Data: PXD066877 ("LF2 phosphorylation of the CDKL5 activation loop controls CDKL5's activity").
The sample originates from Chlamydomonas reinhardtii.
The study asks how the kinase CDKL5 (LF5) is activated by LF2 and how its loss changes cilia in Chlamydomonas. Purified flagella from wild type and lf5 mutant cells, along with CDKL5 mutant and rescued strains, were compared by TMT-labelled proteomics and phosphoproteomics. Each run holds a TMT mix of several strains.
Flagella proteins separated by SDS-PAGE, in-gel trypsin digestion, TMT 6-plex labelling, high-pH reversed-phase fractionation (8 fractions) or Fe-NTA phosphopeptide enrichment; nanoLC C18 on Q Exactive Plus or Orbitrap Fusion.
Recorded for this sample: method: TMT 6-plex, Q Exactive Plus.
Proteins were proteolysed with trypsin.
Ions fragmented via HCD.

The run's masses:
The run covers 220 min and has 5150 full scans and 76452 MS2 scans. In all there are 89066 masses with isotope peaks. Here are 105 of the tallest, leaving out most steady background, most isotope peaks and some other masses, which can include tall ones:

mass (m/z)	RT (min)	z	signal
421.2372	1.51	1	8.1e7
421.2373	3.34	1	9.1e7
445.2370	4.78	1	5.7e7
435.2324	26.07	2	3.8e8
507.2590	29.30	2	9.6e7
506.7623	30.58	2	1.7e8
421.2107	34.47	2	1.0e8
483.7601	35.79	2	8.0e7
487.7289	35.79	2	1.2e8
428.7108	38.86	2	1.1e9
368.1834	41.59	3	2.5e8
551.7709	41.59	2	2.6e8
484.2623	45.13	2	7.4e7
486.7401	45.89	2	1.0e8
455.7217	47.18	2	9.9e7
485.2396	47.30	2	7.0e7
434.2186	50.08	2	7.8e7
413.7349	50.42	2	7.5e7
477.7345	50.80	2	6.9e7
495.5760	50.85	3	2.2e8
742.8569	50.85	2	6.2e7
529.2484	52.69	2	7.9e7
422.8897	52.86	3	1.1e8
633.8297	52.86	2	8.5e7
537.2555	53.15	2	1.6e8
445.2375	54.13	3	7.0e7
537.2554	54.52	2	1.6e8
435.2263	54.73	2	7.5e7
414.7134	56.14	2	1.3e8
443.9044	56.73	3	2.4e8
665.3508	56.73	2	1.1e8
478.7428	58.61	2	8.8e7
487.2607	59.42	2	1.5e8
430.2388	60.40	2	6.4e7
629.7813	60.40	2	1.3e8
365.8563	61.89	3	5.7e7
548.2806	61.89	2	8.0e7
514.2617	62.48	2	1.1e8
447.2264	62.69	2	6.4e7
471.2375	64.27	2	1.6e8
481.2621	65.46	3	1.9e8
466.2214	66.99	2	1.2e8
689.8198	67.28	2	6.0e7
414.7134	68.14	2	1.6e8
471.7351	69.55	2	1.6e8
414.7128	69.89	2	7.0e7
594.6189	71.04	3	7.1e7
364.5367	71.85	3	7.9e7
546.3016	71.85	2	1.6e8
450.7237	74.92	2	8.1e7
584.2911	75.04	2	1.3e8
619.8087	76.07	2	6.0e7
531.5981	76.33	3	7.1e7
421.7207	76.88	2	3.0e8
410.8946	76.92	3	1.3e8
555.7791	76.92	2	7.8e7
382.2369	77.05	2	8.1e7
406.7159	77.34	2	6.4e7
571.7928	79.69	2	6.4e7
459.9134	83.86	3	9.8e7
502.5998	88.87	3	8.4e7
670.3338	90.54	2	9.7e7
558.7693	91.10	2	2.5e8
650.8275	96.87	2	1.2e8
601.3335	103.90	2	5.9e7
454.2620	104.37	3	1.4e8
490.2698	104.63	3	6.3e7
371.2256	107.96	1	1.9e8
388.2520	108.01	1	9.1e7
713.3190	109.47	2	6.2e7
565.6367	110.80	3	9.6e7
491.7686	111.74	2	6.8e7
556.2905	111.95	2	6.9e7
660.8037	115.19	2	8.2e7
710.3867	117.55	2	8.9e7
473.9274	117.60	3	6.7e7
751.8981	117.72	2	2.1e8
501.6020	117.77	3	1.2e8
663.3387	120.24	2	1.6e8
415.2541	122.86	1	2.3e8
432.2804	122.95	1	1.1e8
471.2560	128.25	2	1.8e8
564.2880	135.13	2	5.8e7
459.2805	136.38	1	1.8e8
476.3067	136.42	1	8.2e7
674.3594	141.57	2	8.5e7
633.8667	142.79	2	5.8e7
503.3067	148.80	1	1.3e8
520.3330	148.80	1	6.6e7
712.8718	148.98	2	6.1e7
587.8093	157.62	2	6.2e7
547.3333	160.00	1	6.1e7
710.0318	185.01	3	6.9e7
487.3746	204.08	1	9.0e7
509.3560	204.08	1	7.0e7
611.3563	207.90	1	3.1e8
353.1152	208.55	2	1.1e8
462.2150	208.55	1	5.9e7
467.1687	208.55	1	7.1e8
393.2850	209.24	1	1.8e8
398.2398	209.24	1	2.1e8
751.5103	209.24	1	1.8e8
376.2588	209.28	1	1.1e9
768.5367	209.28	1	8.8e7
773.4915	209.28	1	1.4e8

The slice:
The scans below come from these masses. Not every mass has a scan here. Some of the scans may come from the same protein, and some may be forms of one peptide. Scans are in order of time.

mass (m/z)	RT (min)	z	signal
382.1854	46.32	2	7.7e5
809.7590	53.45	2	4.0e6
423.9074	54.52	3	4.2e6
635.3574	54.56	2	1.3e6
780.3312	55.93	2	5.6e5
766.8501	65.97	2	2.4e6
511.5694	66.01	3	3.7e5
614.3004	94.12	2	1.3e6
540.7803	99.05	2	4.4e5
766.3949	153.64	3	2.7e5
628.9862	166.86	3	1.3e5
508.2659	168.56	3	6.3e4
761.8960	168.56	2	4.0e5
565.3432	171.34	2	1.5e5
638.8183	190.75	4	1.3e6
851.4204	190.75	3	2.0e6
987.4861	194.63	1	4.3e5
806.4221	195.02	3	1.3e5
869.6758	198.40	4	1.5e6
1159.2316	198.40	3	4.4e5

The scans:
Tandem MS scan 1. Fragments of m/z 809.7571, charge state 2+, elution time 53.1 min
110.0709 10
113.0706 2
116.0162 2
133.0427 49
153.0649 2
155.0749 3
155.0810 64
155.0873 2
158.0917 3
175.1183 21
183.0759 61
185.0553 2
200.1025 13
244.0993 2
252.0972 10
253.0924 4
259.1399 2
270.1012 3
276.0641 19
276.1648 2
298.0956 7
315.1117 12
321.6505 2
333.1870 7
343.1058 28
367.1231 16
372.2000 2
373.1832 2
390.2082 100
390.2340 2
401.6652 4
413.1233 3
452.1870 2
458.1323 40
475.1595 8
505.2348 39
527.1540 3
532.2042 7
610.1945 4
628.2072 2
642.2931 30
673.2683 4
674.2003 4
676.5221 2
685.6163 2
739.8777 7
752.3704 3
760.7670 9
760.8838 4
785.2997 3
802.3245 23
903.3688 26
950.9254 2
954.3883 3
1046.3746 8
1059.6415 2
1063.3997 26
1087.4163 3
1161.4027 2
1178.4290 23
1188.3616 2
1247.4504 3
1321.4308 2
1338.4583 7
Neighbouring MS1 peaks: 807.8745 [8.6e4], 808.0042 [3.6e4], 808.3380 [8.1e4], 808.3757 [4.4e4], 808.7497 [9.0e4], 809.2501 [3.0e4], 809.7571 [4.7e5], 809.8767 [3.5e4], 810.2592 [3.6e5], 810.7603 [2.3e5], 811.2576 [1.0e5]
Best candidate: [Acetyl]-S[Phospho]AC[Carbamidomethyl]DC[Carbamidomethyl]TC[Carbamidomethyl]HDGGTR (0.99)
Source protein: Meiosis-specific nuclear structural protein 1 (CHLRE_17g737100v5, A0A2K3CRG7)
Fragment ions:
175.1183,y1
276.1648,y2
333.1870,y3
390.2082,y4
505.2348,y5
642.2931,y6
321.6505,y6^2
802.3245,y7
401.6652,y7^2
903.3688,y8
452.1870,y8^2
1063.3997,y9
532.2042,y9^2
1178.4290,y10
1338.4583,y11
158.0917,y1-NH3
259.1399,y2-NH3
372.2000,y4-H2O
373.1832,y4-NH3
785.2997,y7-NH3
1046.3746,y9-NH3
1161.4027,y10-NH3
1321.4308,y11-NH3
183.0759,b2-H3PO4
343.1058,b3-H3PO4
458.1323,b4-H3PO4
760.7670,p-H3PO4^2
253.0924,HD internal
270.1012,C[Carbamidomethyl]H-CO internal
276.0641,C[Carbamidomethyl]D internal
298.0956,C[Carbamidomethyl]H internal
413.1233,C[Carbamidomethyl]HD internal
110.0709,H immonium
133.0427,C(cam) immonium

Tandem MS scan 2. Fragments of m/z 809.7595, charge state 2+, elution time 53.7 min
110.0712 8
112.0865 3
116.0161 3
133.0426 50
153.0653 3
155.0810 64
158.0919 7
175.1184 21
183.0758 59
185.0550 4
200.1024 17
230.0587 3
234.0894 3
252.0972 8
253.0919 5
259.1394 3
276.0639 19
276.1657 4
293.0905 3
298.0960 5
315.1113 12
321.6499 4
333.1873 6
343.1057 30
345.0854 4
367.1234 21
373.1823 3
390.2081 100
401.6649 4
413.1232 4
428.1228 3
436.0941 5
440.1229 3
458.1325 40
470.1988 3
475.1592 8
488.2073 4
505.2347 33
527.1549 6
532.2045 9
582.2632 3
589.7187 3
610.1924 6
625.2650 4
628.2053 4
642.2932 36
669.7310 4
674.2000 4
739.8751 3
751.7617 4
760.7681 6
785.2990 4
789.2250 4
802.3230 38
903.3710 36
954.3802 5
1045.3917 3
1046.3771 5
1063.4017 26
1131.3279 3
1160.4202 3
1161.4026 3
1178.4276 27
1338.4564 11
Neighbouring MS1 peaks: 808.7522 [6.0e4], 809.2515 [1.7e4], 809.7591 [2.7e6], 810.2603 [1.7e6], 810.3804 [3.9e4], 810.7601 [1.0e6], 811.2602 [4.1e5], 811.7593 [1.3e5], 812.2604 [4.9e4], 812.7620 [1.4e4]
Same precursor as scan 1. Recurring here: that scan's y6^2, y7, y7^2, y8, y9, y9^2, y10 and y11.
Best candidate: [Acetyl]-S[Phospho]AC[Carbamidomethyl]DC[Carbamidomethyl]TC[Carbamidomethyl]HDGGTR (0.99)
Source protein: Meiosis-specific nuclear structural protein 1 (CHLRE_17g737100v5, A0A2K3CRG7)
Fragment ions:
175.1184,y1
276.1657,y2
333.1873,y3
390.2081,y4
505.2347,y5
642.2932,y6
321.6499,y6^2
802.3230,y7
401.6649,y7^2
903.3710,y8
1063.4017,y9
532.2045,y9^2
1178.4276,y10
589.7187,y10^2
1338.4564,y11
669.7310,y11^2
158.0919,y1-NH3
259.1394,y2-NH3
373.1823,y4-NH3
488.2073,y5-NH3
625.2650,y6-NH3
785.2990,y7-NH3
1045.3917,y9-H2O
1046.3771,y9-NH3
1160.4202,y10-H2O
1161.4026,y10-NH3
183.0758,b2-H3PO4
343.1057,b3-H3PO4
458.1325,b4-H3PO4
1131.3279,b9-H3PO4
760.7681,p-H3PO4^2
253.0919,HD internal
276.0639,C[Carbamidomethyl]D internal
298.0960,C[Carbamidomethyl]H internal
413.1232,C[Carbamidomethyl]HD internal
436.0941,C[Carbamidomethyl]DC[Carbamidomethyl] internal
110.0712,H immonium
112.0865,R-NH3 immonium
133.0426,C(cam) immonium

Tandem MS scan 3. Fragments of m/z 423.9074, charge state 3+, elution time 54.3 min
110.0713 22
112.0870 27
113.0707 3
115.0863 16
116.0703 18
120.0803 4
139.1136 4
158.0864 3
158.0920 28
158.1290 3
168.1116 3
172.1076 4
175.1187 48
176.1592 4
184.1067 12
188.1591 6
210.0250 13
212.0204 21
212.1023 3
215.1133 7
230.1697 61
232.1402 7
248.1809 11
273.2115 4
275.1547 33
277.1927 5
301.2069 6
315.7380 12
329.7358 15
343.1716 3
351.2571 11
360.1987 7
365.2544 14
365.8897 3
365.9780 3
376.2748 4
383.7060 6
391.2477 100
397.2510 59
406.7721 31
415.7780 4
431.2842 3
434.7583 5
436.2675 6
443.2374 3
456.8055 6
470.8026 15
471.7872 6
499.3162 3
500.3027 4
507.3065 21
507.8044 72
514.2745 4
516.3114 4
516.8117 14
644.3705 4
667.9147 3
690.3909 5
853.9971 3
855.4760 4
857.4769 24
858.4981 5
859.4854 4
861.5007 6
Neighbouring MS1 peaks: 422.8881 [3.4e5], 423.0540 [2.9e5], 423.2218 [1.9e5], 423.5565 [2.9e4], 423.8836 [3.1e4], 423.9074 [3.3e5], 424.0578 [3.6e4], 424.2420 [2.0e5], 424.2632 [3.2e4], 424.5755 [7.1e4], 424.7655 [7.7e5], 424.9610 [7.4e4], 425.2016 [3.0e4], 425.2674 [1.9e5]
Best candidate: [TMT6plex]-AK[TMT6plex]AT[Phospho]QGR (0.90)
Source protein: Meiosis-specific nuclear structural protein 1 (CHLRE_17g737100v5, A0A2K3CRG7)
Fragment ions:
175.1187,y1
232.1402,y2
360.1987,y3
301.2069,b1
329.7358,b2^2
365.2544,b3^2
158.0920,y1-NH3
215.1133,y2-NH3
343.1716,y3-NH3
443.2374,y4-H3PO4
514.2745,y5-H3PO4
436.2675,y6-H3PO4^2
406.7721,b4-H3PO4^2
470.8026,b5-H3PO4^2
499.3162,b6-H3PO4^2
273.2115,a1
391.2477,p-H3PO4^3
112.0870,R-NH3 immonium
230.1697,whole tag

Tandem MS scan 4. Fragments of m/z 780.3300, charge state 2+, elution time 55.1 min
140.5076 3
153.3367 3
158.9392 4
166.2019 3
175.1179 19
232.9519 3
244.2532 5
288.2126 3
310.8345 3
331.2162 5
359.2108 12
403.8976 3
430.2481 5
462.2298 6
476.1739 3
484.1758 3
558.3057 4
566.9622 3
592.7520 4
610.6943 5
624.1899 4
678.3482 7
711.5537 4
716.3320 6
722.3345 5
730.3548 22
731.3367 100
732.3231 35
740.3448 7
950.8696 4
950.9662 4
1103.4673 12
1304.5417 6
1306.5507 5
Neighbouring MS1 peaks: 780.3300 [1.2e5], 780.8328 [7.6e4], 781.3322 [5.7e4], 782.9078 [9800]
Best candidate: unassigned

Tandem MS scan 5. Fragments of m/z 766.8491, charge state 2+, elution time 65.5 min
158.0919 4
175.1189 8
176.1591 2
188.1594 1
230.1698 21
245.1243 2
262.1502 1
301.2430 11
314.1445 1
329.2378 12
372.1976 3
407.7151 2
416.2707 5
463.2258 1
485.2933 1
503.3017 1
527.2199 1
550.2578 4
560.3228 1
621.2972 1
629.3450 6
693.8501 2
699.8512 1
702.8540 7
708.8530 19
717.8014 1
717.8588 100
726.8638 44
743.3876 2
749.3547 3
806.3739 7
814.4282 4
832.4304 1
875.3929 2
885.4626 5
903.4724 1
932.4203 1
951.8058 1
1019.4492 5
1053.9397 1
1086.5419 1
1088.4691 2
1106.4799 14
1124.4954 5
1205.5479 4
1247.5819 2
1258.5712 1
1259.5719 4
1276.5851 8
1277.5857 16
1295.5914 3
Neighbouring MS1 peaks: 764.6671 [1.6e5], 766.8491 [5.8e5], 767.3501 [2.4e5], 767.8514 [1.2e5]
Best candidate: [TMT6plex]-VSSGS[Phospho]GGAASGGSSR (0.99)
Source protein: Cyclic nucleotide-binding domain-containing protein (CHLRE_08g367950v5, A0A2K3DH11)
Fragment ions:
175.1189,y1
262.1502,y2
463.2258,y5
550.2578,y6
621.2972,y7
749.3547,y9
806.3739,y10
329.2378,b1
416.2707,b2
503.3017,b3
560.3228,b4
158.0919,y1-NH3
245.1243,y2-NH3
875.3929,y11-H3PO4
932.4203,y12-H3PO4
1019.4492,y13-H3PO4
1106.4799,y14-H3PO4
485.2933,b3-H2O
629.3450,b5-H3PO4
743.3876,b7-H3PO4
814.4282,b8-H3PO4
885.4626,b9-H3PO4
1086.5419,b12-H3PO4
301.2430,a1
717.8588,p-H3PO4^2
230.1698,whole tag

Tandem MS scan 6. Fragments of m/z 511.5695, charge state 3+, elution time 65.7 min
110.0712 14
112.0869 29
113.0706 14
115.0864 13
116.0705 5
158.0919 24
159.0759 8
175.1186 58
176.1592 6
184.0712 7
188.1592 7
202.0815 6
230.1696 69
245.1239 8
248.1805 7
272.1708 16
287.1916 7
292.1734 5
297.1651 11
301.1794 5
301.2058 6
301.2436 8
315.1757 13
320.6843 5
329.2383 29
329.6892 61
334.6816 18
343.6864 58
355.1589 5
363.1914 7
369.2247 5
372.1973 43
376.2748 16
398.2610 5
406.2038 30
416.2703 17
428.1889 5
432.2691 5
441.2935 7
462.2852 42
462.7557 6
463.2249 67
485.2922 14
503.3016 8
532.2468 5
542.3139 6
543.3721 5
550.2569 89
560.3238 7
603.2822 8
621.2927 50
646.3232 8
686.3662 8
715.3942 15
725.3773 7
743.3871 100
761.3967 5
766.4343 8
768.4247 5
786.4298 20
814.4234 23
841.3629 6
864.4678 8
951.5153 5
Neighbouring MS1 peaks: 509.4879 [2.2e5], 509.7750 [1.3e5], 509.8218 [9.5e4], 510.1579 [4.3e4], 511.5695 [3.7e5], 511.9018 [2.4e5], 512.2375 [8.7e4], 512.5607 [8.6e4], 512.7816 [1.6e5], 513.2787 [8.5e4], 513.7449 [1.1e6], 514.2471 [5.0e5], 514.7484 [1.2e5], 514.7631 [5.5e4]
Same neutral mass as scan 5, at another charge and at about the same time. Shared peaks include scan 5's b1, b2, b3, b4, y1, y5, y6 and y7.
Best candidate: [TMT6plex]-VSSGS[Phospho]GGAASGGSSR (0.98)
Source protein: Cyclic nucleotide-binding domain-containing protein (CHLRE_08g367950v5, A0A2K3DH11)
Fragment ions:
175.1186,y1
406.2038,y4
463.2249,y5
550.2569,y6
621.2927,y7
329.2383,b1
416.2703,b2
503.3016,b3
560.3238,b4
841.3629,b7
158.0919,y1-NH3
245.1239,y2-NH3
532.2468,y6-H2O
603.2822,y7-H2O
398.2610,b2-H2O
485.2922,b3-H2O
542.3139,b4-H2O
686.3662,b6-H3PO4
743.3871,b7-H3PO4
814.4234,b8-H3PO4
301.2436,a1
159.0759,AS internal
184.0712,SGG-H2O internal
202.0815,SGG internal
112.0869,R-NH3 immonium
230.1696,whole tag

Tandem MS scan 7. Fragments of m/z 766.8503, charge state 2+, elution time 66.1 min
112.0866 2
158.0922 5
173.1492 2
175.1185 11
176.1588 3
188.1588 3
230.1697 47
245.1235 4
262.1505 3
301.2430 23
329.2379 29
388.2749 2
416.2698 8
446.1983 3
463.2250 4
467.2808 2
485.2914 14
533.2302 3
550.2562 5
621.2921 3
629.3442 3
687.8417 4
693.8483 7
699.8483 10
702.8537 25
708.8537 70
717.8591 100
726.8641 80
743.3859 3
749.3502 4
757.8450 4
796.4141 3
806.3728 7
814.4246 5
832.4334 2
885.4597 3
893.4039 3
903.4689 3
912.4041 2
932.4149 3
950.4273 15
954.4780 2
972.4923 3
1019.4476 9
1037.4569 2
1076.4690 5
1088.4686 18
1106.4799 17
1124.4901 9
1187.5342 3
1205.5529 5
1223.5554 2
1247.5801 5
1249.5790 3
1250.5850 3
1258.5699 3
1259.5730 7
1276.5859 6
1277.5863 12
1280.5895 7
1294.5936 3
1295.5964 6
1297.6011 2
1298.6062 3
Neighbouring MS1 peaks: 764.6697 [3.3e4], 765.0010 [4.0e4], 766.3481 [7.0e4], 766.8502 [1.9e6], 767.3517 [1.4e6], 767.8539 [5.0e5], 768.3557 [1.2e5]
Same neutral mass as scan 6, in a different charge state and at about the same time. A modification may sit on another residue here, which would move the fragments between the two sites. Recurring here: that scan's b1, b2, y1, y5, y6 and y7.
Best candidate: [TMT6plex]-VSS[Phospho]GSGGAASGGSSR (0.95)
Source protein: Cyclic nucleotide-binding domain-containing protein (CHLRE_08g367950v5, A0A2K3DH11)
Fragment ions:
175.1185,y1
262.1505,y2
463.2250,y5
550.2562,y6
621.2921,y7
749.3502,y9
806.3728,y10
893.4039,y11
950.4273,y12
329.2379,b1
416.2698,b2
912.4041,b8
158.0922,y1-NH3
245.1235,y2-NH3
446.1983,y5-NH3
533.2302,y6-NH3
932.4149,y12-H2O
1019.4476,y13-H3PO4
1106.4799,y14-H3PO4
485.2914,b3-H3PO4
629.3442,b5-H3PO4
743.3859,b7-H3PO4
814.4246,b8-H3PO4
885.4597,b9-H3PO4
972.4923,b10-H3PO4
301.2430,a1
388.2749,a2
717.8591,p-H3PO4^2
757.8450,p-H2O^2
112.0866,R-NH3 immonium
230.1697,whole tag

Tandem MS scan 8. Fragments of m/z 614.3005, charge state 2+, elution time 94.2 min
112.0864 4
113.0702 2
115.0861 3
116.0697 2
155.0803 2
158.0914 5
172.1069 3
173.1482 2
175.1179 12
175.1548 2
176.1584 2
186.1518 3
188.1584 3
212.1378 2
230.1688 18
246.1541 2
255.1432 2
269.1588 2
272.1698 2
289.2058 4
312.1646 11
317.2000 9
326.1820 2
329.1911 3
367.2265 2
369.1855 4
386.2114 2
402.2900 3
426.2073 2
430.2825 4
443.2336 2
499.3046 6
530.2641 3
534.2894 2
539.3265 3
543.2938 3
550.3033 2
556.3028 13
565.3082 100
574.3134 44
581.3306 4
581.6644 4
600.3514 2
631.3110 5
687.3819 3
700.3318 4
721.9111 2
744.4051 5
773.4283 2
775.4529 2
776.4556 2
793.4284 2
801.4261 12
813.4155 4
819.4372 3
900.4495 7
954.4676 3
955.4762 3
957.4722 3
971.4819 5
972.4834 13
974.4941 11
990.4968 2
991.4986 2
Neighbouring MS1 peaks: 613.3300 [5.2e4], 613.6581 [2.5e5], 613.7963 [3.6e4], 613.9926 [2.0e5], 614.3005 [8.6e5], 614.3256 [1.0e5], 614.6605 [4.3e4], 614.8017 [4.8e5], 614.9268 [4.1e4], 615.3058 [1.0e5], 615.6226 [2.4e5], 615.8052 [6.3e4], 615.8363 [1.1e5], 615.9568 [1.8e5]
Best candidate: [TMT6plex]-SIS[Phospho]TSGGPGR (0.99)
Source protein: Cyclic nucleotide-binding domain-containing protein (CHLRE_08g367950v5, A0A2K3DH11)
Fragment ions:
175.1179,y1
329.1911,y3
386.2114,y4
443.2336,y5
530.2641,y6
631.3110,y7
317.2000,b1
430.2825,b2
158.0914,y1-NH3
312.1646,y3-NH3
369.1855,y4-NH3
426.2073,y5-NH3
700.3318,y8-H3PO4
813.4155,y9-H3PO4
499.3046,b3-H3PO4
600.3514,b4-H3PO4
687.3819,b5-H3PO4
744.4051,b6-H3PO4
801.4261,b7-H3PO4
289.2058,a1
402.2900,a2
565.3082,p-H3PO4^2
155.0803,GP internal
112.0864,R-NH3 immonium
230.1688,whole tag

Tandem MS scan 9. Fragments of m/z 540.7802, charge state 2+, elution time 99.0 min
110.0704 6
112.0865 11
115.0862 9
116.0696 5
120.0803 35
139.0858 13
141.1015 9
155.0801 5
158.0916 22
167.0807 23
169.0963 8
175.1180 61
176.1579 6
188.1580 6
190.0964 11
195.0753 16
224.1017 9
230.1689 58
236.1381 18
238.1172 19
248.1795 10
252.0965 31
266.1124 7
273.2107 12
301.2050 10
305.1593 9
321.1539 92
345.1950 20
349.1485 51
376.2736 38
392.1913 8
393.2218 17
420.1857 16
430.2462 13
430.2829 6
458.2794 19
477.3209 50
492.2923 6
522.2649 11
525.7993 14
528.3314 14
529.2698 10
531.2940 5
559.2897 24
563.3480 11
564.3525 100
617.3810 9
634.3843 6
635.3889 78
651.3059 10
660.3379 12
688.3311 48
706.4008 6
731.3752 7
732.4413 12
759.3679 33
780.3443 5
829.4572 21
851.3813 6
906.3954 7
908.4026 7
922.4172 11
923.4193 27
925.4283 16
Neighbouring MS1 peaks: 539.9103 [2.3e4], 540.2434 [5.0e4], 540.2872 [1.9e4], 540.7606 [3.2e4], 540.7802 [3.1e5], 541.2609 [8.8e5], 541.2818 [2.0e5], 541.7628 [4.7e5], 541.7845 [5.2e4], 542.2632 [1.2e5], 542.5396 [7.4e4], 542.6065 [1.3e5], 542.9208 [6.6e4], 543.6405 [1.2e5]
Best candidate: [TMT6plex]-AEEEAFR (0.99)
Source protein: Meiosis-specific nuclear structural protein 1 (CHLRE_17g737100v5, A0A2K3CRG7)
Fragment ions:
175.1180,y1
393.2218,y3
522.2649,y4
651.3059,y5
780.3443,y6
301.2050,b1
430.2462,b2
559.2897,b3
688.3311,b4
759.3679,b5
158.0916,y1-NH3
305.1593,y2-NH3
273.2107,a1
531.2940,a3
660.3379,a4
731.3752,a5
112.0865,R-NH3 immonium
120.0803,F immonium
230.1689,whole tag

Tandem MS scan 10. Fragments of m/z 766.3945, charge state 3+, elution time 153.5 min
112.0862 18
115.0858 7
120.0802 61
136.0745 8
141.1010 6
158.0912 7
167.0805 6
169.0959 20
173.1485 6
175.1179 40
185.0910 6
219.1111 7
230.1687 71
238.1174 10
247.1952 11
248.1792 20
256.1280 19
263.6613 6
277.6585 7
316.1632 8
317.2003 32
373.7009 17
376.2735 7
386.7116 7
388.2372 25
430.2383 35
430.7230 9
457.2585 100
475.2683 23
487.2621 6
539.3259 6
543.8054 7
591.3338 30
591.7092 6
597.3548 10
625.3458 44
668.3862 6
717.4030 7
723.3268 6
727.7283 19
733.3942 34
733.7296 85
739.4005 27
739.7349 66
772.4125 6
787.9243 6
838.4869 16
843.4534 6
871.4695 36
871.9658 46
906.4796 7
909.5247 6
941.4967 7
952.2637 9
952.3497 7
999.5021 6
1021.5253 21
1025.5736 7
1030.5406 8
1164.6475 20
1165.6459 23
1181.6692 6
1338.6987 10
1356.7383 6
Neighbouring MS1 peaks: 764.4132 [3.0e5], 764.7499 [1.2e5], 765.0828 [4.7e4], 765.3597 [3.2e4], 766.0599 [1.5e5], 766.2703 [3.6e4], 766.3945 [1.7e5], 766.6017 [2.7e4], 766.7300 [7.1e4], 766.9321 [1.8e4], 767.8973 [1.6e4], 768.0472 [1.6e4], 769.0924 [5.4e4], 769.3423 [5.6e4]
Best candidate: [TMT6plex]-SAS[Phospho]PAFASSPSAAAVVRPASR isolated at M+1 (0.90)
Source protein: Cyclic nucleotide-binding domain-containing protein (CHLRE_08g367950v5, A0A2K3DH11)
Fragment ions:
175.1179,y1
430.2383,y4
1181.6692,y12
591.3338,y12^2
871.4695,y18^2
317.2003,b1
388.2372,b2
723.3268,b5
158.0912,y1-NH3
316.1632,y3-NH3
668.3862,y6-NH3
838.4869,y8-NH3
909.5247,y9-NH3
1164.6475,y12-NH3
1338.6987,y14-NH3
941.4967,y20-H3PO4^2
457.2585,b3-H3PO4
625.3458,b5-H3PO4
772.4125,b6-H3PO4
843.4534,b7-H3PO4
733.3942,p-H3PO4^3
141.1010,PA-CO internal
167.0805,SP-H2O internal
169.0959,PA internal
185.0910,SP internal
219.1111,AF internal
238.1174,PSA-H2O internal
256.1280,PSA internal
112.0862,R-NH3 immonium
120.0802,F immonium
230.1687,whole tag
733.7296,p-H3PO4^3 13C
871.9658,y18^2 13C
1165.6459,y12-NH3 13C

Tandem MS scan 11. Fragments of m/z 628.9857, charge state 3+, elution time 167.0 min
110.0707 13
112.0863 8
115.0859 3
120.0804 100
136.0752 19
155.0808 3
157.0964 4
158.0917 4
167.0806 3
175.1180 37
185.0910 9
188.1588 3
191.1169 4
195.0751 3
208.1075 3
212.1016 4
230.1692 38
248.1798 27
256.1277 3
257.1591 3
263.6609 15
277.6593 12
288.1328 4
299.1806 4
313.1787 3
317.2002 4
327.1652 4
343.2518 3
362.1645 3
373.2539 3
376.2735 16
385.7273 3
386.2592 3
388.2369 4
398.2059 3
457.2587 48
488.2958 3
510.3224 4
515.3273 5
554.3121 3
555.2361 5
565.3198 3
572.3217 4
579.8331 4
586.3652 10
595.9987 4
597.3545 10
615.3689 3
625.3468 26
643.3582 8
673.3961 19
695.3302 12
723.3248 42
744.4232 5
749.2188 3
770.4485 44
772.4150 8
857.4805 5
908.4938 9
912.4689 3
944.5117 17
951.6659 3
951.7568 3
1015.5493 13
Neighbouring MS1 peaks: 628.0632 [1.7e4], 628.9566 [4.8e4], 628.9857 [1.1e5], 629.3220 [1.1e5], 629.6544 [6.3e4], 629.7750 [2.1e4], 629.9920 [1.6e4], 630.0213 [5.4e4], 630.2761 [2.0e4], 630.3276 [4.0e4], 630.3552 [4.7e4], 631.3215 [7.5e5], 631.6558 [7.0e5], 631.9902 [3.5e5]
Best candidate: [TMT6plex]-SAS[Phospho]PAFASSPSAAAVVR (0.99)
Source protein: Cyclic nucleotide-binding domain-containing protein (CHLRE_08g367950v5, A0A2K3DH11)
Fragment ions:
175.1180,y1
373.2539,y3
515.3273,y5
586.3652,y6
673.3961,y7
770.4485,y8
385.7273,y8^2
857.4805,y9
944.5117,y10
1015.5493,y11
317.2002,b1
388.2369,b2
555.2361,b3
723.3248,b5
158.0917,y1-NH3
257.1591,y2-NH3
457.2587,b3-H3PO4
554.3121,b4-H3PO4
625.3468,b5-H3PO4
772.4150,b6-H3PO4
695.3302,a5
157.0964,SP-CO internal
167.0806,SP-H2O internal
185.0910,SP internal
256.1277,PSA internal
327.1652,PSAA internal
112.0863,R-NH3 immonium
120.0804,F immonium
230.1692,whole tag

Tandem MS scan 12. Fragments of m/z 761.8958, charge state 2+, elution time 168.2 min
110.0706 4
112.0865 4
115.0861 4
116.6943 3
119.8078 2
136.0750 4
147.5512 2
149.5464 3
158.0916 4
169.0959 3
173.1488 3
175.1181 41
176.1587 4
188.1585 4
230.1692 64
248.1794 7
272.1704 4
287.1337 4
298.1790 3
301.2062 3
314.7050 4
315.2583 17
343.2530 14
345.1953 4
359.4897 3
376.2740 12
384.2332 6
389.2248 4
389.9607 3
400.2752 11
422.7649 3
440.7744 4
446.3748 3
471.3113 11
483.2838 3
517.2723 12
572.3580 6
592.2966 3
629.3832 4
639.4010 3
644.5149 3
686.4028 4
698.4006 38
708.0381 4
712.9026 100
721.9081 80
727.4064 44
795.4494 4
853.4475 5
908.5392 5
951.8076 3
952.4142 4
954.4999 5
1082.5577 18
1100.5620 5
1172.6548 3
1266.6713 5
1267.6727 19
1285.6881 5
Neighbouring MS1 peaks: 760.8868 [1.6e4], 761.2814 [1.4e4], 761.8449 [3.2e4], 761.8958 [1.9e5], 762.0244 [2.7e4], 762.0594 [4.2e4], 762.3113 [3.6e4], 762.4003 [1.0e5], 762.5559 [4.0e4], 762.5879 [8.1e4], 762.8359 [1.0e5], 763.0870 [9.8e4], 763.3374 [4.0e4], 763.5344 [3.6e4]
Best candidate: [TMT6plex]-LGATGS[Phospho]PLGGVER (0.99)
Source protein: Cyclic nucleotide-binding domain-containing protein (CHLRE_08g367950v5, A0A2K3DH11)
Fragment ions:
175.1181,y1
517.2723,y5
727.4064,y7
343.2530,b1
400.2752,b2
471.3113,b3
572.3580,b4
629.3832,b5
158.0916,y1-NH3
287.1337,y2-NH3
853.4475,y9-H3PO4
954.4999,y10-H3PO4
1082.5577,y12-H3PO4
698.4006,b6-H3PO4
795.4494,b7-H3PO4
908.5392,b8-H3PO4
315.2583,a1
712.9026,p-H3PO4^2
112.0865,R-NH3 immonium
230.1692,whole tag

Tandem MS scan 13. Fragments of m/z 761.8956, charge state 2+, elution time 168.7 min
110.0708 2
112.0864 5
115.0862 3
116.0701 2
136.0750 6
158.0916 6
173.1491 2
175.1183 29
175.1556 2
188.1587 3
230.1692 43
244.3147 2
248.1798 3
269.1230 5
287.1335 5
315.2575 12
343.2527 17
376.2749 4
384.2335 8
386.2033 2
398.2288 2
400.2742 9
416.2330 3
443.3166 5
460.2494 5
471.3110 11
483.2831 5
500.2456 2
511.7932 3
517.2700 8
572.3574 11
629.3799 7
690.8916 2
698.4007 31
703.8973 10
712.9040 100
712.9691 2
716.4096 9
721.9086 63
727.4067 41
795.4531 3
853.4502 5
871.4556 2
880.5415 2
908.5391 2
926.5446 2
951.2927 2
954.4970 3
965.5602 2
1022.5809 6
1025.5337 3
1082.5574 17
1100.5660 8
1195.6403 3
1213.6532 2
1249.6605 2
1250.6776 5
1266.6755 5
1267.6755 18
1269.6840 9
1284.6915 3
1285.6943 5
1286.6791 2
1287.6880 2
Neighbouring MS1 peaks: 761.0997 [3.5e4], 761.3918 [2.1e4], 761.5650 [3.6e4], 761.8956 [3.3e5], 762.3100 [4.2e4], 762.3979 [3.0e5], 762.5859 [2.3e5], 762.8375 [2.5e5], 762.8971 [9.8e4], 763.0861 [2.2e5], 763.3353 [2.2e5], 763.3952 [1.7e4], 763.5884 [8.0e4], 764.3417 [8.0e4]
Same precursor as scan 12. Shared peaks include scan 12's b1, b2, b3, b4, b5, y1, y5 and y7.
Best candidate: [TMT6plex]-LGATGS[Phospho]PLGGVER (0.99)
Source protein: Cyclic nucleotide-binding domain-containing protein (CHLRE_08g367950v5, A0A2K3DH11)
Fragment ions:
175.1183,y1
460.2494,y4
517.2700,y5
727.4067,y7
343.2527,b1
400.2742,b2
471.3110,b3
572.3574,b4
629.3799,b5
158.0916,y1-NH3
287.1335,y2-NH3
386.2033,y3-NH3
500.2456,y5-NH3
853.4502,y9-H3PO4
954.4970,y10-H3PO4
1025.5337,y11-H3PO4
1082.5574,y12-H3PO4
698.4007,b6-H3PO4
795.4531,b7-H3PO4
908.5391,b8-H3PO4
965.5602,b9-H3PO4
1022.5809,b10-H3PO4
1250.6776,b12-H3PO4
315.2575,a1
443.3166,a3
712.9040,p-H3PO4^2
112.0864,R-NH3 immonium
230.1692,whole tag

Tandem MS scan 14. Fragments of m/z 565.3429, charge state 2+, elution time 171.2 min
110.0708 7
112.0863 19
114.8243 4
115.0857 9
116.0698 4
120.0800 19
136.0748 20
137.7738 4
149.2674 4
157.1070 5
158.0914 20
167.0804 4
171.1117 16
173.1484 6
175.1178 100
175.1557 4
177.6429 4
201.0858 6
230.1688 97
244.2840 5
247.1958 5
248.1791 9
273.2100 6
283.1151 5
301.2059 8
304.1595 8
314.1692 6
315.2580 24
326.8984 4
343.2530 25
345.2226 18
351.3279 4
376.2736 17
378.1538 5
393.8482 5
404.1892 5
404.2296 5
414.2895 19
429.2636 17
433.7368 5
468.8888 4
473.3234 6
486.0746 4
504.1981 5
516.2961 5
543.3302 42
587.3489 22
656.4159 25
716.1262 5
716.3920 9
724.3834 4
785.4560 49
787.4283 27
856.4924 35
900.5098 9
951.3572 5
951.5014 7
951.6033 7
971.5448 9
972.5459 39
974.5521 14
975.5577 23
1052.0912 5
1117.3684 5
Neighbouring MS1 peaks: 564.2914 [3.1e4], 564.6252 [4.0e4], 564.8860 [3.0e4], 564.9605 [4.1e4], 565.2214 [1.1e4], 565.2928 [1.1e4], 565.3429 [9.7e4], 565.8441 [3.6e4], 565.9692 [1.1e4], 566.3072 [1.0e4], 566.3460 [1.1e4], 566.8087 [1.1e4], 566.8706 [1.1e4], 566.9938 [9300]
Best candidate: [TMT6plex]-LAELEAVR (0.99)
Source protein: Meiosis-specific nuclear structural protein 1 (CHLRE_17g737100v5, A0A2K3CRG7)
Fragment ions:
175.1178,y1
345.2226,y3
587.3489,y5
716.3920,y6
787.4283,y7
343.2530,b1
414.2895,b2
543.3302,b3
656.4159,b4
785.4560,b5
856.4924,b6
157.1070,y1-H2O
158.0914,y1-NH3
315.2580,a1
171.1117,AV internal
201.0858,AE internal
314.1692,AEL internal
112.0863,R-NH3 immonium
230.1688,whole tag

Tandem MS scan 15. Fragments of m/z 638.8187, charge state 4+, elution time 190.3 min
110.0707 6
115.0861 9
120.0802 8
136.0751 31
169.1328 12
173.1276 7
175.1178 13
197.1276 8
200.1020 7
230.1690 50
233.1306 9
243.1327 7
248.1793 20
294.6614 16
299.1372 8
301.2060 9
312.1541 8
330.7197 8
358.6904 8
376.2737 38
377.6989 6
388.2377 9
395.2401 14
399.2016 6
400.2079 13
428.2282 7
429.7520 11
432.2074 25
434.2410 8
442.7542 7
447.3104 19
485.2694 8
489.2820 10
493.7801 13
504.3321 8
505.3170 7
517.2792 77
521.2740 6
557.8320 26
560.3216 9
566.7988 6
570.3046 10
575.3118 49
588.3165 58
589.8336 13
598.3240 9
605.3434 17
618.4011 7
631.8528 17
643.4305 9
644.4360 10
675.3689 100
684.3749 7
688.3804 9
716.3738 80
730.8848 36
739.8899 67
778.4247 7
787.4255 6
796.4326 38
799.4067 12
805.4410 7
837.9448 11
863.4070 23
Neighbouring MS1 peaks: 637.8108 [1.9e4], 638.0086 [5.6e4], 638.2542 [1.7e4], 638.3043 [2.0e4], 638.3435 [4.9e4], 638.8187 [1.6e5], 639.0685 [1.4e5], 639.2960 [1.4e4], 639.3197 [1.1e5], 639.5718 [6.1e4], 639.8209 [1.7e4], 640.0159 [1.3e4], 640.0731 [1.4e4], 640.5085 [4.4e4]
Best candidate: [TMT6plex]-ASEAQM[Oxidation]LESLYQS[Phospho]ERQK[TMT6plex] (0.99)
Source protein: Meiosis-specific nuclear structural protein 1 (CHLRE_17g737100v5, A0A2K3CRG7)
Fragment ions:
376.2737,y1
504.3321,y2
330.7197,y3^2
395.2401,y4^2
301.2060,b1
388.2377,b2
517.2792,b3
588.3165,b4
716.3738,b5
863.4070,b6
429.7520,y5-H3PO4^2
493.7801,y6-H3PO4^2
575.3118,y7-H3PO4^2
631.8528,y8-H3PO4^2
675.3689,y9-H3PO4^2
739.8899,y10-H3PO4^2
796.4326,y11-H3PO4^2
570.3046,b4-H2O
799.4067,b6-CH4SO
489.2820,a3
560.3216,a4
688.3804,a5
200.1020,AQ internal
243.1327,LE internal
136.0751,Y immonium
230.1690,whole tag

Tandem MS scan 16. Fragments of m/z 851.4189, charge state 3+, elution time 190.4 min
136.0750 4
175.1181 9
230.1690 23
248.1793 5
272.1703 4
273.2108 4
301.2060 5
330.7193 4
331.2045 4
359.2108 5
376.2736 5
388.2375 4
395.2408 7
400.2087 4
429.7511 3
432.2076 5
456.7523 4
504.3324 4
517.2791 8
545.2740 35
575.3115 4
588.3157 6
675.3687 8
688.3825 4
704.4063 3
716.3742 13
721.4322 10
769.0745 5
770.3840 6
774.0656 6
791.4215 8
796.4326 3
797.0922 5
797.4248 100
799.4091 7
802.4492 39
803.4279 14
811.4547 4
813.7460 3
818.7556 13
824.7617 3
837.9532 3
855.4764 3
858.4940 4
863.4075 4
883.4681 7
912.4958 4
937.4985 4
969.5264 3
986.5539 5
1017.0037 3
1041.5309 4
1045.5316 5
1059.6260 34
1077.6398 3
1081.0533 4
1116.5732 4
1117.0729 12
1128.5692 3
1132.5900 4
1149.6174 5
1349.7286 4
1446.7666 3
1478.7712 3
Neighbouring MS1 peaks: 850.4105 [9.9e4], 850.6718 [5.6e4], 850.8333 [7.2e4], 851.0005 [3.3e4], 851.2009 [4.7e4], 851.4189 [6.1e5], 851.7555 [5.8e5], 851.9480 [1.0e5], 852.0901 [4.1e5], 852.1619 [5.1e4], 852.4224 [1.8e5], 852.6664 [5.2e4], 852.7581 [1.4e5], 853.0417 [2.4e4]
Same neutral mass as scan 15, in a different charge state and at about the same time. Shared peaks include that scan's b3, b4, b5, b6, y1, y2, y3^2 and y4^2.
Best candidate: [TMT6plex]-ASEAQM[Oxidation]LESLYQS[Phospho]ERQK[TMT6plex] (0.99)
Source protein: Meiosis-specific nuclear structural protein 1 (CHLRE_17g737100v5, A0A2K3CRG7)
Fragment ions:
376.2736,y1
504.3324,y2
330.7193,y3^2
395.2408,y4^2
301.2060,b1
388.2375,b2
517.2791,b3
588.3157,b4
716.3742,b5
863.4075,b6
858.4940,y5-H3PO4
429.7511,y5-H3PO4^2
986.5539,y6-H3PO4
1149.6174,y7-H3PO4
575.3115,y7-H3PO4^2
1349.7286,y9-H3PO4
675.3687,y9-H3PO4^2
1478.7712,y10-H3PO4
796.4326,y11-H3PO4^2
799.4091,b6-CH4SO
912.4958,b7-CH4SO
1041.5309,b8-CH4SO
1128.5692,b9-CH4SO
273.2108,a1
688.3825,a5
818.7556,p-H3PO4^3
136.0750,Y immonium
230.1690,whole tag

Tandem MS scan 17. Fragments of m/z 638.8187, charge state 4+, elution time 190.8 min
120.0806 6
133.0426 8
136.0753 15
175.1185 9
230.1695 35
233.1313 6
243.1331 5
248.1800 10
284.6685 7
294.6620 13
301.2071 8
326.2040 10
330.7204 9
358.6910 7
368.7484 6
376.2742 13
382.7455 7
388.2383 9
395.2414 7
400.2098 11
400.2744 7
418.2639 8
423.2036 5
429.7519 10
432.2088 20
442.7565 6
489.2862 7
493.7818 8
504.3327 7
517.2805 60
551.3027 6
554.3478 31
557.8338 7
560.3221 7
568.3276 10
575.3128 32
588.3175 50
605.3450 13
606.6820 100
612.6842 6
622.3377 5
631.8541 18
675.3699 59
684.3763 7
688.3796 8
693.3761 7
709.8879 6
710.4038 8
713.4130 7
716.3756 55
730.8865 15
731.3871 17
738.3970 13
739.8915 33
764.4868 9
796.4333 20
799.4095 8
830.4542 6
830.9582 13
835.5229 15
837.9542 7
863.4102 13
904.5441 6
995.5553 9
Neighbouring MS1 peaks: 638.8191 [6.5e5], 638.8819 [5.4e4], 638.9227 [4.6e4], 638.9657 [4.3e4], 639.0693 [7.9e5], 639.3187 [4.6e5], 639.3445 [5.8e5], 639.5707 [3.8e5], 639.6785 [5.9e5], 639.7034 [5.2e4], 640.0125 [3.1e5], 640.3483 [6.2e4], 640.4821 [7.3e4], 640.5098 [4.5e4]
The same precursor as scan 15. Shared peaks include that scan's b3, b4, b5, b6, y1, y2, y3^2 and y4^2.
Best candidate: [TMT6plex]-ASEAQM[Oxidation]LESLYQS[Phospho]ERQK[TMT6plex] (0.99)
Source protein: Meiosis-specific nuclear structural protein 1 (CHLRE_17g737100v5, A0A2K3CRG7)
Fragment ions:
376.2742,y1
504.3327,y2
330.7204,y3^2
395.2414,y4^2
301.2071,b1
388.2383,b2
517.2805,b3
588.3175,b4
716.3756,b5
863.4102,b6
429.7519,y5-H3PO4^2
493.7818,y6-H3PO4^2
575.3128,y7-H3PO4^2
631.8541,y8-H3PO4^2
675.3699,y9-H3PO4^2
739.8915,y10-H3PO4^2
796.4333,y11-H3PO4^2
799.4095,b6-CH4SO
489.2862,a3
560.3221,a4
688.3796,a5
243.1331,LE internal
136.0753,Y immonium
230.1695,whole tag

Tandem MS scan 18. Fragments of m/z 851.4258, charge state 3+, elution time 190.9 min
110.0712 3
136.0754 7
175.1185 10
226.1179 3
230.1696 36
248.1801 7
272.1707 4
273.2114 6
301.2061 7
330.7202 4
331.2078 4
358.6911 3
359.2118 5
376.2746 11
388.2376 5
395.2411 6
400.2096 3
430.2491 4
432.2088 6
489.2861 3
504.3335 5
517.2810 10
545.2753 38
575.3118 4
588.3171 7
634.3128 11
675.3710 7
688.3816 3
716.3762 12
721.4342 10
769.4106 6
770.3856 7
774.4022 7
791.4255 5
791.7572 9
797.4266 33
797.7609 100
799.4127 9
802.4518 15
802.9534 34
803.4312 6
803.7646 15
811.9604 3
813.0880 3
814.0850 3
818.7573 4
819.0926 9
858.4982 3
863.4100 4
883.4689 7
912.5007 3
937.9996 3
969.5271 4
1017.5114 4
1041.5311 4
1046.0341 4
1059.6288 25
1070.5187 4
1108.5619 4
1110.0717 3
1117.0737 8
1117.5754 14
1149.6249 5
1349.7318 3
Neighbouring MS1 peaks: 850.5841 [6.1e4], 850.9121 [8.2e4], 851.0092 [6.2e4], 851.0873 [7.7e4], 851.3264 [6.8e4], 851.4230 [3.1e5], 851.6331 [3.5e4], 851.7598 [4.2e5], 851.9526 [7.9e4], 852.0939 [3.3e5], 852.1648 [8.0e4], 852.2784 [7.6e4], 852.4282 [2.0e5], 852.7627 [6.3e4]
Same neutral mass as scan 15, at another charge. Recurring here: that scan's b3, b4, b5, b6, y1, y2, y3^2 and y4^2.
Best candidate: [TMT6plex]-ASEAQM[Oxidation]LESLYQS[Phospho]ERQK[TMT6plex] (0.90)
Source protein: Meiosis-specific nuclear structural protein 1 (CHLRE_17g737100v5, A0A2K3CRG7)
Fragment ions:
376.2746,y1
504.3335,y2
330.7202,y3^2
395.2411,y4^2
301.2061,b1
388.2376,b2
517.2810,b3
588.3171,b4
716.3762,b5
863.4100,b6
858.4982,y5-H3PO4
1149.6249,y7-H3PO4
575.3118,y7-H3PO4^2
1349.7318,y9-H3PO4
675.3710,y9-H3PO4^2
799.4127,b6-CH4SO
912.5007,b7-CH4SO
1041.5311,b8-CH4SO
273.2114,a1
489.2861,a3
688.3816,a5
818.7573,p-H3PO4^3
136.0754,Y immonium
230.1696,whole tag
819.0926,p-H3PO4^3 13C

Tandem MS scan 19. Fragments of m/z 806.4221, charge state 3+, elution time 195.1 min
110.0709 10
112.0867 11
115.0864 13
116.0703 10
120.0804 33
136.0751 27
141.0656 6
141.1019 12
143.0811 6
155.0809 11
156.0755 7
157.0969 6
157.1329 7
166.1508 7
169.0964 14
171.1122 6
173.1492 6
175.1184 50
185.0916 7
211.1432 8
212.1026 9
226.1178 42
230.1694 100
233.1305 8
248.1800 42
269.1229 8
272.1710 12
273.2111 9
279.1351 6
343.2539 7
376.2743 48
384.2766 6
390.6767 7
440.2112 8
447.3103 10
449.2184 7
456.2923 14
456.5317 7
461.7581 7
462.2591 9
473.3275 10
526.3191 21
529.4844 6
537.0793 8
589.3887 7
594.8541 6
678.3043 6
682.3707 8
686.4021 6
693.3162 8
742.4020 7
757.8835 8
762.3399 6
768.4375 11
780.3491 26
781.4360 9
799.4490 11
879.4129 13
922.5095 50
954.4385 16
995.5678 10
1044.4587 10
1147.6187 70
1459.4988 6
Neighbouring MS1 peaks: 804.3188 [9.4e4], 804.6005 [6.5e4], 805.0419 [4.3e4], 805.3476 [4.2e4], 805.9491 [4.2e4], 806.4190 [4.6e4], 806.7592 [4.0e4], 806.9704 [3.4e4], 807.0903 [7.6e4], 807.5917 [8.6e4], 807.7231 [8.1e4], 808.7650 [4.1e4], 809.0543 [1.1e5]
Best candidate: [TMT6plex]-GGS[Phospho]LSSVM[Oxidation]LLPQPGPSQPAIR (0.85); or [TMT6plex]-GGSLS[Phospho]SVM[Oxidation]LLPQPGPSQPAIR (0.05)
Source protein: Cyclic nucleotide-binding domain-containing protein (CHLRE_08g367950v5, A0A2K3DH11)
Fragment ions (top candidate):
175.1184,y1
456.2923,y4
768.4375,y7
922.5095,y9
461.7581,y9^2
1147.6187,y11
1044.4587,b8
526.3191,b4-H3PO4
693.3162,b5-H2O
780.3491,b6-H2O
799.4490,b7-H3PO4
879.4129,b7-H2O
112.0867,R-NH3 immonium
230.1694,whole tag

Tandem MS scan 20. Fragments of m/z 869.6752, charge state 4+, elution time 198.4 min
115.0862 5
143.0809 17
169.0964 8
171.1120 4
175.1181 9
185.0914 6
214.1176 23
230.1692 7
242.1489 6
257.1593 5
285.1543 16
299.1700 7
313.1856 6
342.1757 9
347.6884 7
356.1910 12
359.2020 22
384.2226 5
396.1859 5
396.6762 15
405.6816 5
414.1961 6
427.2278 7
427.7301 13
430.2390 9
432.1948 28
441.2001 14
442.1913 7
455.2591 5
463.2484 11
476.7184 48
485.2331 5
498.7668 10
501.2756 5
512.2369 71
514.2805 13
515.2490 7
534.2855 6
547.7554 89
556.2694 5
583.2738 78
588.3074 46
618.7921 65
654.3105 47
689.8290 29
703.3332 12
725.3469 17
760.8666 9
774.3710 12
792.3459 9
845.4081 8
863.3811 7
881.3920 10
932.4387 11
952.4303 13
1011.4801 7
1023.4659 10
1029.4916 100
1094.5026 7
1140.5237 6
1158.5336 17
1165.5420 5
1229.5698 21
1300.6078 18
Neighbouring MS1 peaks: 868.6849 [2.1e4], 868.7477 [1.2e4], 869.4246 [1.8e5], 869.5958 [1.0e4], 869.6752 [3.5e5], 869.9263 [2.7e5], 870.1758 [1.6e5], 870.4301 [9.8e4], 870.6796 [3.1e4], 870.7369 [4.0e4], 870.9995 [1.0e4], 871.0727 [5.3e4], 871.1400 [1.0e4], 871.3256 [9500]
Best candidate: [TMT6plex]-SQS[Phospho]PTAAAAAAAAAAAVAADGGLAAEPSAADSAAPSR isolated at M+1 (0.95)
Source protein: Cyclic nucleotide-binding domain-containing protein (CHLRE_08g367950v5, A0A2K3DH11)
Fragment ions:
175.1181,y1
359.2020,y3
430.2390,y4
501.2756,y5
588.3074,y6
703.3332,y7
774.3710,y8
845.4081,y9
932.4387,y10
1029.4916,y11
515.2490,y11^2
1158.5336,y12
1229.5698,y13
1300.6078,y14
881.3920,b6
952.4303,b7
1023.4659,b8
1094.5026,b9
1165.5420,b10
342.1757,y3-NH3
1011.4801,y11-H2O
1140.5237,y12-H2O
514.2805,b3-H3PO4
792.3459,b5-H2O
863.3811,b6-H2O
214.1176,AAA internal
242.1489,AAV internal
285.1543,AAAA internal
299.1700,GGLA internal
313.1856,AAAV internal
442.1913,PSAAD internal
230.1692,whole tag

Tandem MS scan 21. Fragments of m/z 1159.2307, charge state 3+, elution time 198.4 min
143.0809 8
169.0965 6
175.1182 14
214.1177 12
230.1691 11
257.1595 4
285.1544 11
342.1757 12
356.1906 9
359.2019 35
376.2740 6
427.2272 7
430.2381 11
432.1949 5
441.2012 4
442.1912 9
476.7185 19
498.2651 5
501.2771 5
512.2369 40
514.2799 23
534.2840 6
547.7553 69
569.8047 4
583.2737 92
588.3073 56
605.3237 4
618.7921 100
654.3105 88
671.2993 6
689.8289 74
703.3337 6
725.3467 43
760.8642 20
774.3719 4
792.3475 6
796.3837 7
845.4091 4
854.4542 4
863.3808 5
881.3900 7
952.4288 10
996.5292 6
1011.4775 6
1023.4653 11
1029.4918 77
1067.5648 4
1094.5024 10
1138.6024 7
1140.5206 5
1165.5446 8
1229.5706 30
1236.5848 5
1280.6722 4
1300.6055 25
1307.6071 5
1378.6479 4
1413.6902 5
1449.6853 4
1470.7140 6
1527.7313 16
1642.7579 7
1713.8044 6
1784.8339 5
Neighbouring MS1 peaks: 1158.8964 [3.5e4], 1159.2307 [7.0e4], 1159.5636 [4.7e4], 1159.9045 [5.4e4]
Best candidate: [TMT6plex]-SQS[Phospho]PTAAAAAAAAAAAVAADGGLAAEPSAADSAAPSR isolated at M+1 (0.80); or [TMT6plex]-S[Phospho]QSPTAAAAAAAAAAAVAADGGLAAEPSAADSAAPSR isolated at M+1 (0.15)
Source protein: Cyclic nucleotide-binding domain-containing protein (CHLRE_08g367950v5, A0A2K3DH11)
Fragment ions (top candidate):
175.1182,y1
359.2019,y3
430.2381,y4
501.2771,y5
588.3073,y6
703.3337,y7
774.3719,y8
845.4091,y9
1029.4918,y11
1229.5706,y13
1300.6055,y14
1413.6902,y15
1470.7140,y16
1527.7313,y17
1642.7579,y18
1713.8044,y19
1784.8339,y20
881.3900,b6
952.4288,b7
1023.4653,b8
1094.5024,b9
1165.5446,b10
1236.5848,b11
1307.6071,b12
1378.6479,b13
1449.6853,b14
342.1757,y3-NH3
1011.4775,y11-H2O
1140.5206,y12-H2O
514.2799,b3-H3PO4
792.3475,b5-H2O
863.3808,b6-H2O
854.4542,b7-H3PO4
996.5292,b9-H3PO4
1067.5648,b10-H3PO4
1138.6024,b11-H3PO4
1280.6722,b13-H3PO4
143.0809,AA internal
169.0965,AP internal
214.1177,AAA internal
285.1544,AAAA internal
442.1912,PSAAD internal
230.1691,whole tag

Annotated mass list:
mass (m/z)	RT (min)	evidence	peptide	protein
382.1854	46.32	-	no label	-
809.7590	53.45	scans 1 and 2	[Acetyl]-S[Phospho]AC[Carbamidomethyl]DC[Carbamidomethyl]TC[Carbamidomethyl]HDGGTR	Meiosis-specific nuclear structural protein 1 (A0A2K3CRG7)
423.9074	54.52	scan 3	[TMT6plex]-AK[TMT6plex]AT[Phospho]QGR	Meiosis-specific nuclear structural protein 1 (A0A2K3CRG7)
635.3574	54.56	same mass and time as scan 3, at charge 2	[TMT6plex]-AK[TMT6plex]AT[Phospho]QGR	Meiosis-specific nuclear structural protein 1 (A0A2K3CRG7)
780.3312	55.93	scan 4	no label	-
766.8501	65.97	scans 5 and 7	[TMT6plex]-VSSGS[Phospho]GGAASGGSSR	Cyclic nucleotide-binding domain-containing protein (A0A2K3DH11)
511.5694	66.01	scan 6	[TMT6plex]-VSSGS[Phospho]GGAASGGSSR	Cyclic nucleotide-binding domain-containing protein (A0A2K3DH11)
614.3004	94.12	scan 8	[TMT6plex]-SIS[Phospho]TSGGPGR	Cyclic nucleotide-binding domain-containing protein (A0A2K3DH11)
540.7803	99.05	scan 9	[TMT6plex]-AEEEAFR	Meiosis-specific nuclear structural protein 1 (A0A2K3CRG7)
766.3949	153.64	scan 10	[TMT6plex]-SAS[Phospho]PAFASSPSAAAVVRPASR isolated at M+1	Cyclic nucleotide-binding domain-containing protein (A0A2K3DH11)
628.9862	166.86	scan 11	[TMT6plex]-SAS[Phospho]PAFASSPSAAAVVR	Cyclic nucleotide-binding domain-containing protein (A0A2K3DH11)
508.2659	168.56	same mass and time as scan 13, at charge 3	[TMT6plex]-LGATGS[Phospho]PLGGVER	Cyclic nucleotide-binding domain-containing protein (A0A2K3DH11)
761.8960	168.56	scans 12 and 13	[TMT6plex]-LGATGS[Phospho]PLGGVER	Cyclic nucleotide-binding domain-containing protein (A0A2K3DH11)
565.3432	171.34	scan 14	[TMT6plex]-LAELEAVR	Meiosis-specific nuclear structural protein 1 (A0A2K3CRG7)
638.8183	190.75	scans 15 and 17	[TMT6plex]-ASEAQM[Oxidation]LESLYQS[Phospho]ERQK[TMT6plex]	Meiosis-specific nuclear structural protein 1 (A0A2K3CRG7)
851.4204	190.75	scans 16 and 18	[TMT6plex]-ASEAQM[Oxidation]LESLYQS[Phospho]ERQK[TMT6plex]	Meiosis-specific nuclear structural protein 1 (A0A2K3CRG7)
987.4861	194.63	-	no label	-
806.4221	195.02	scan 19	[TMT6plex]-GGS[Phospho]LSSVM[Oxidation]LLPQPGPSQPAIR (site uncertain)	Cyclic nucleotide-binding domain-containing protein (A0A2K3DH11)
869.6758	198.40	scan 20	[TMT6plex]-SQS[Phospho]PTAAAAAAAAAAAVAADGGLAAEPSAADSAAPSR isolated at M+1	Cyclic nucleotide-binding domain-containing protein (A0A2K3DH11)
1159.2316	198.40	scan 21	[TMT6plex]-SQS[Phospho]PTAAAAAAAAAAAVAADGGLAAEPSAADSAAPSR isolated at M+1 (site uncertain)	Cyclic nucleotide-binding domain-containing protein (A0A2K3DH11)

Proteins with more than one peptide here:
- Scans 1, 2, 3, 9, 14, 15, 16, 17 and 18: 5 peptides of Meiosis-specific nuclear structural protein 1 (CHLRE_17g737100v5, A0A2K3CRG7). These scans cover residues 2-14, 75-91, 215-222, 381-387 and 499-505 of its 505 residues.
- Scans 5, 6, 7, 8, 10, 11, 12, 13, 19, 20 and 21: 7 peptides of Cyclic nucleotide-binding domain-containing protein (CHLRE_08g367950v5, A0A2K3DH11). These scans cover residues 726-746, 805-817, 938-962, 1208-1244 and 1335-1355 of its 1528 residues.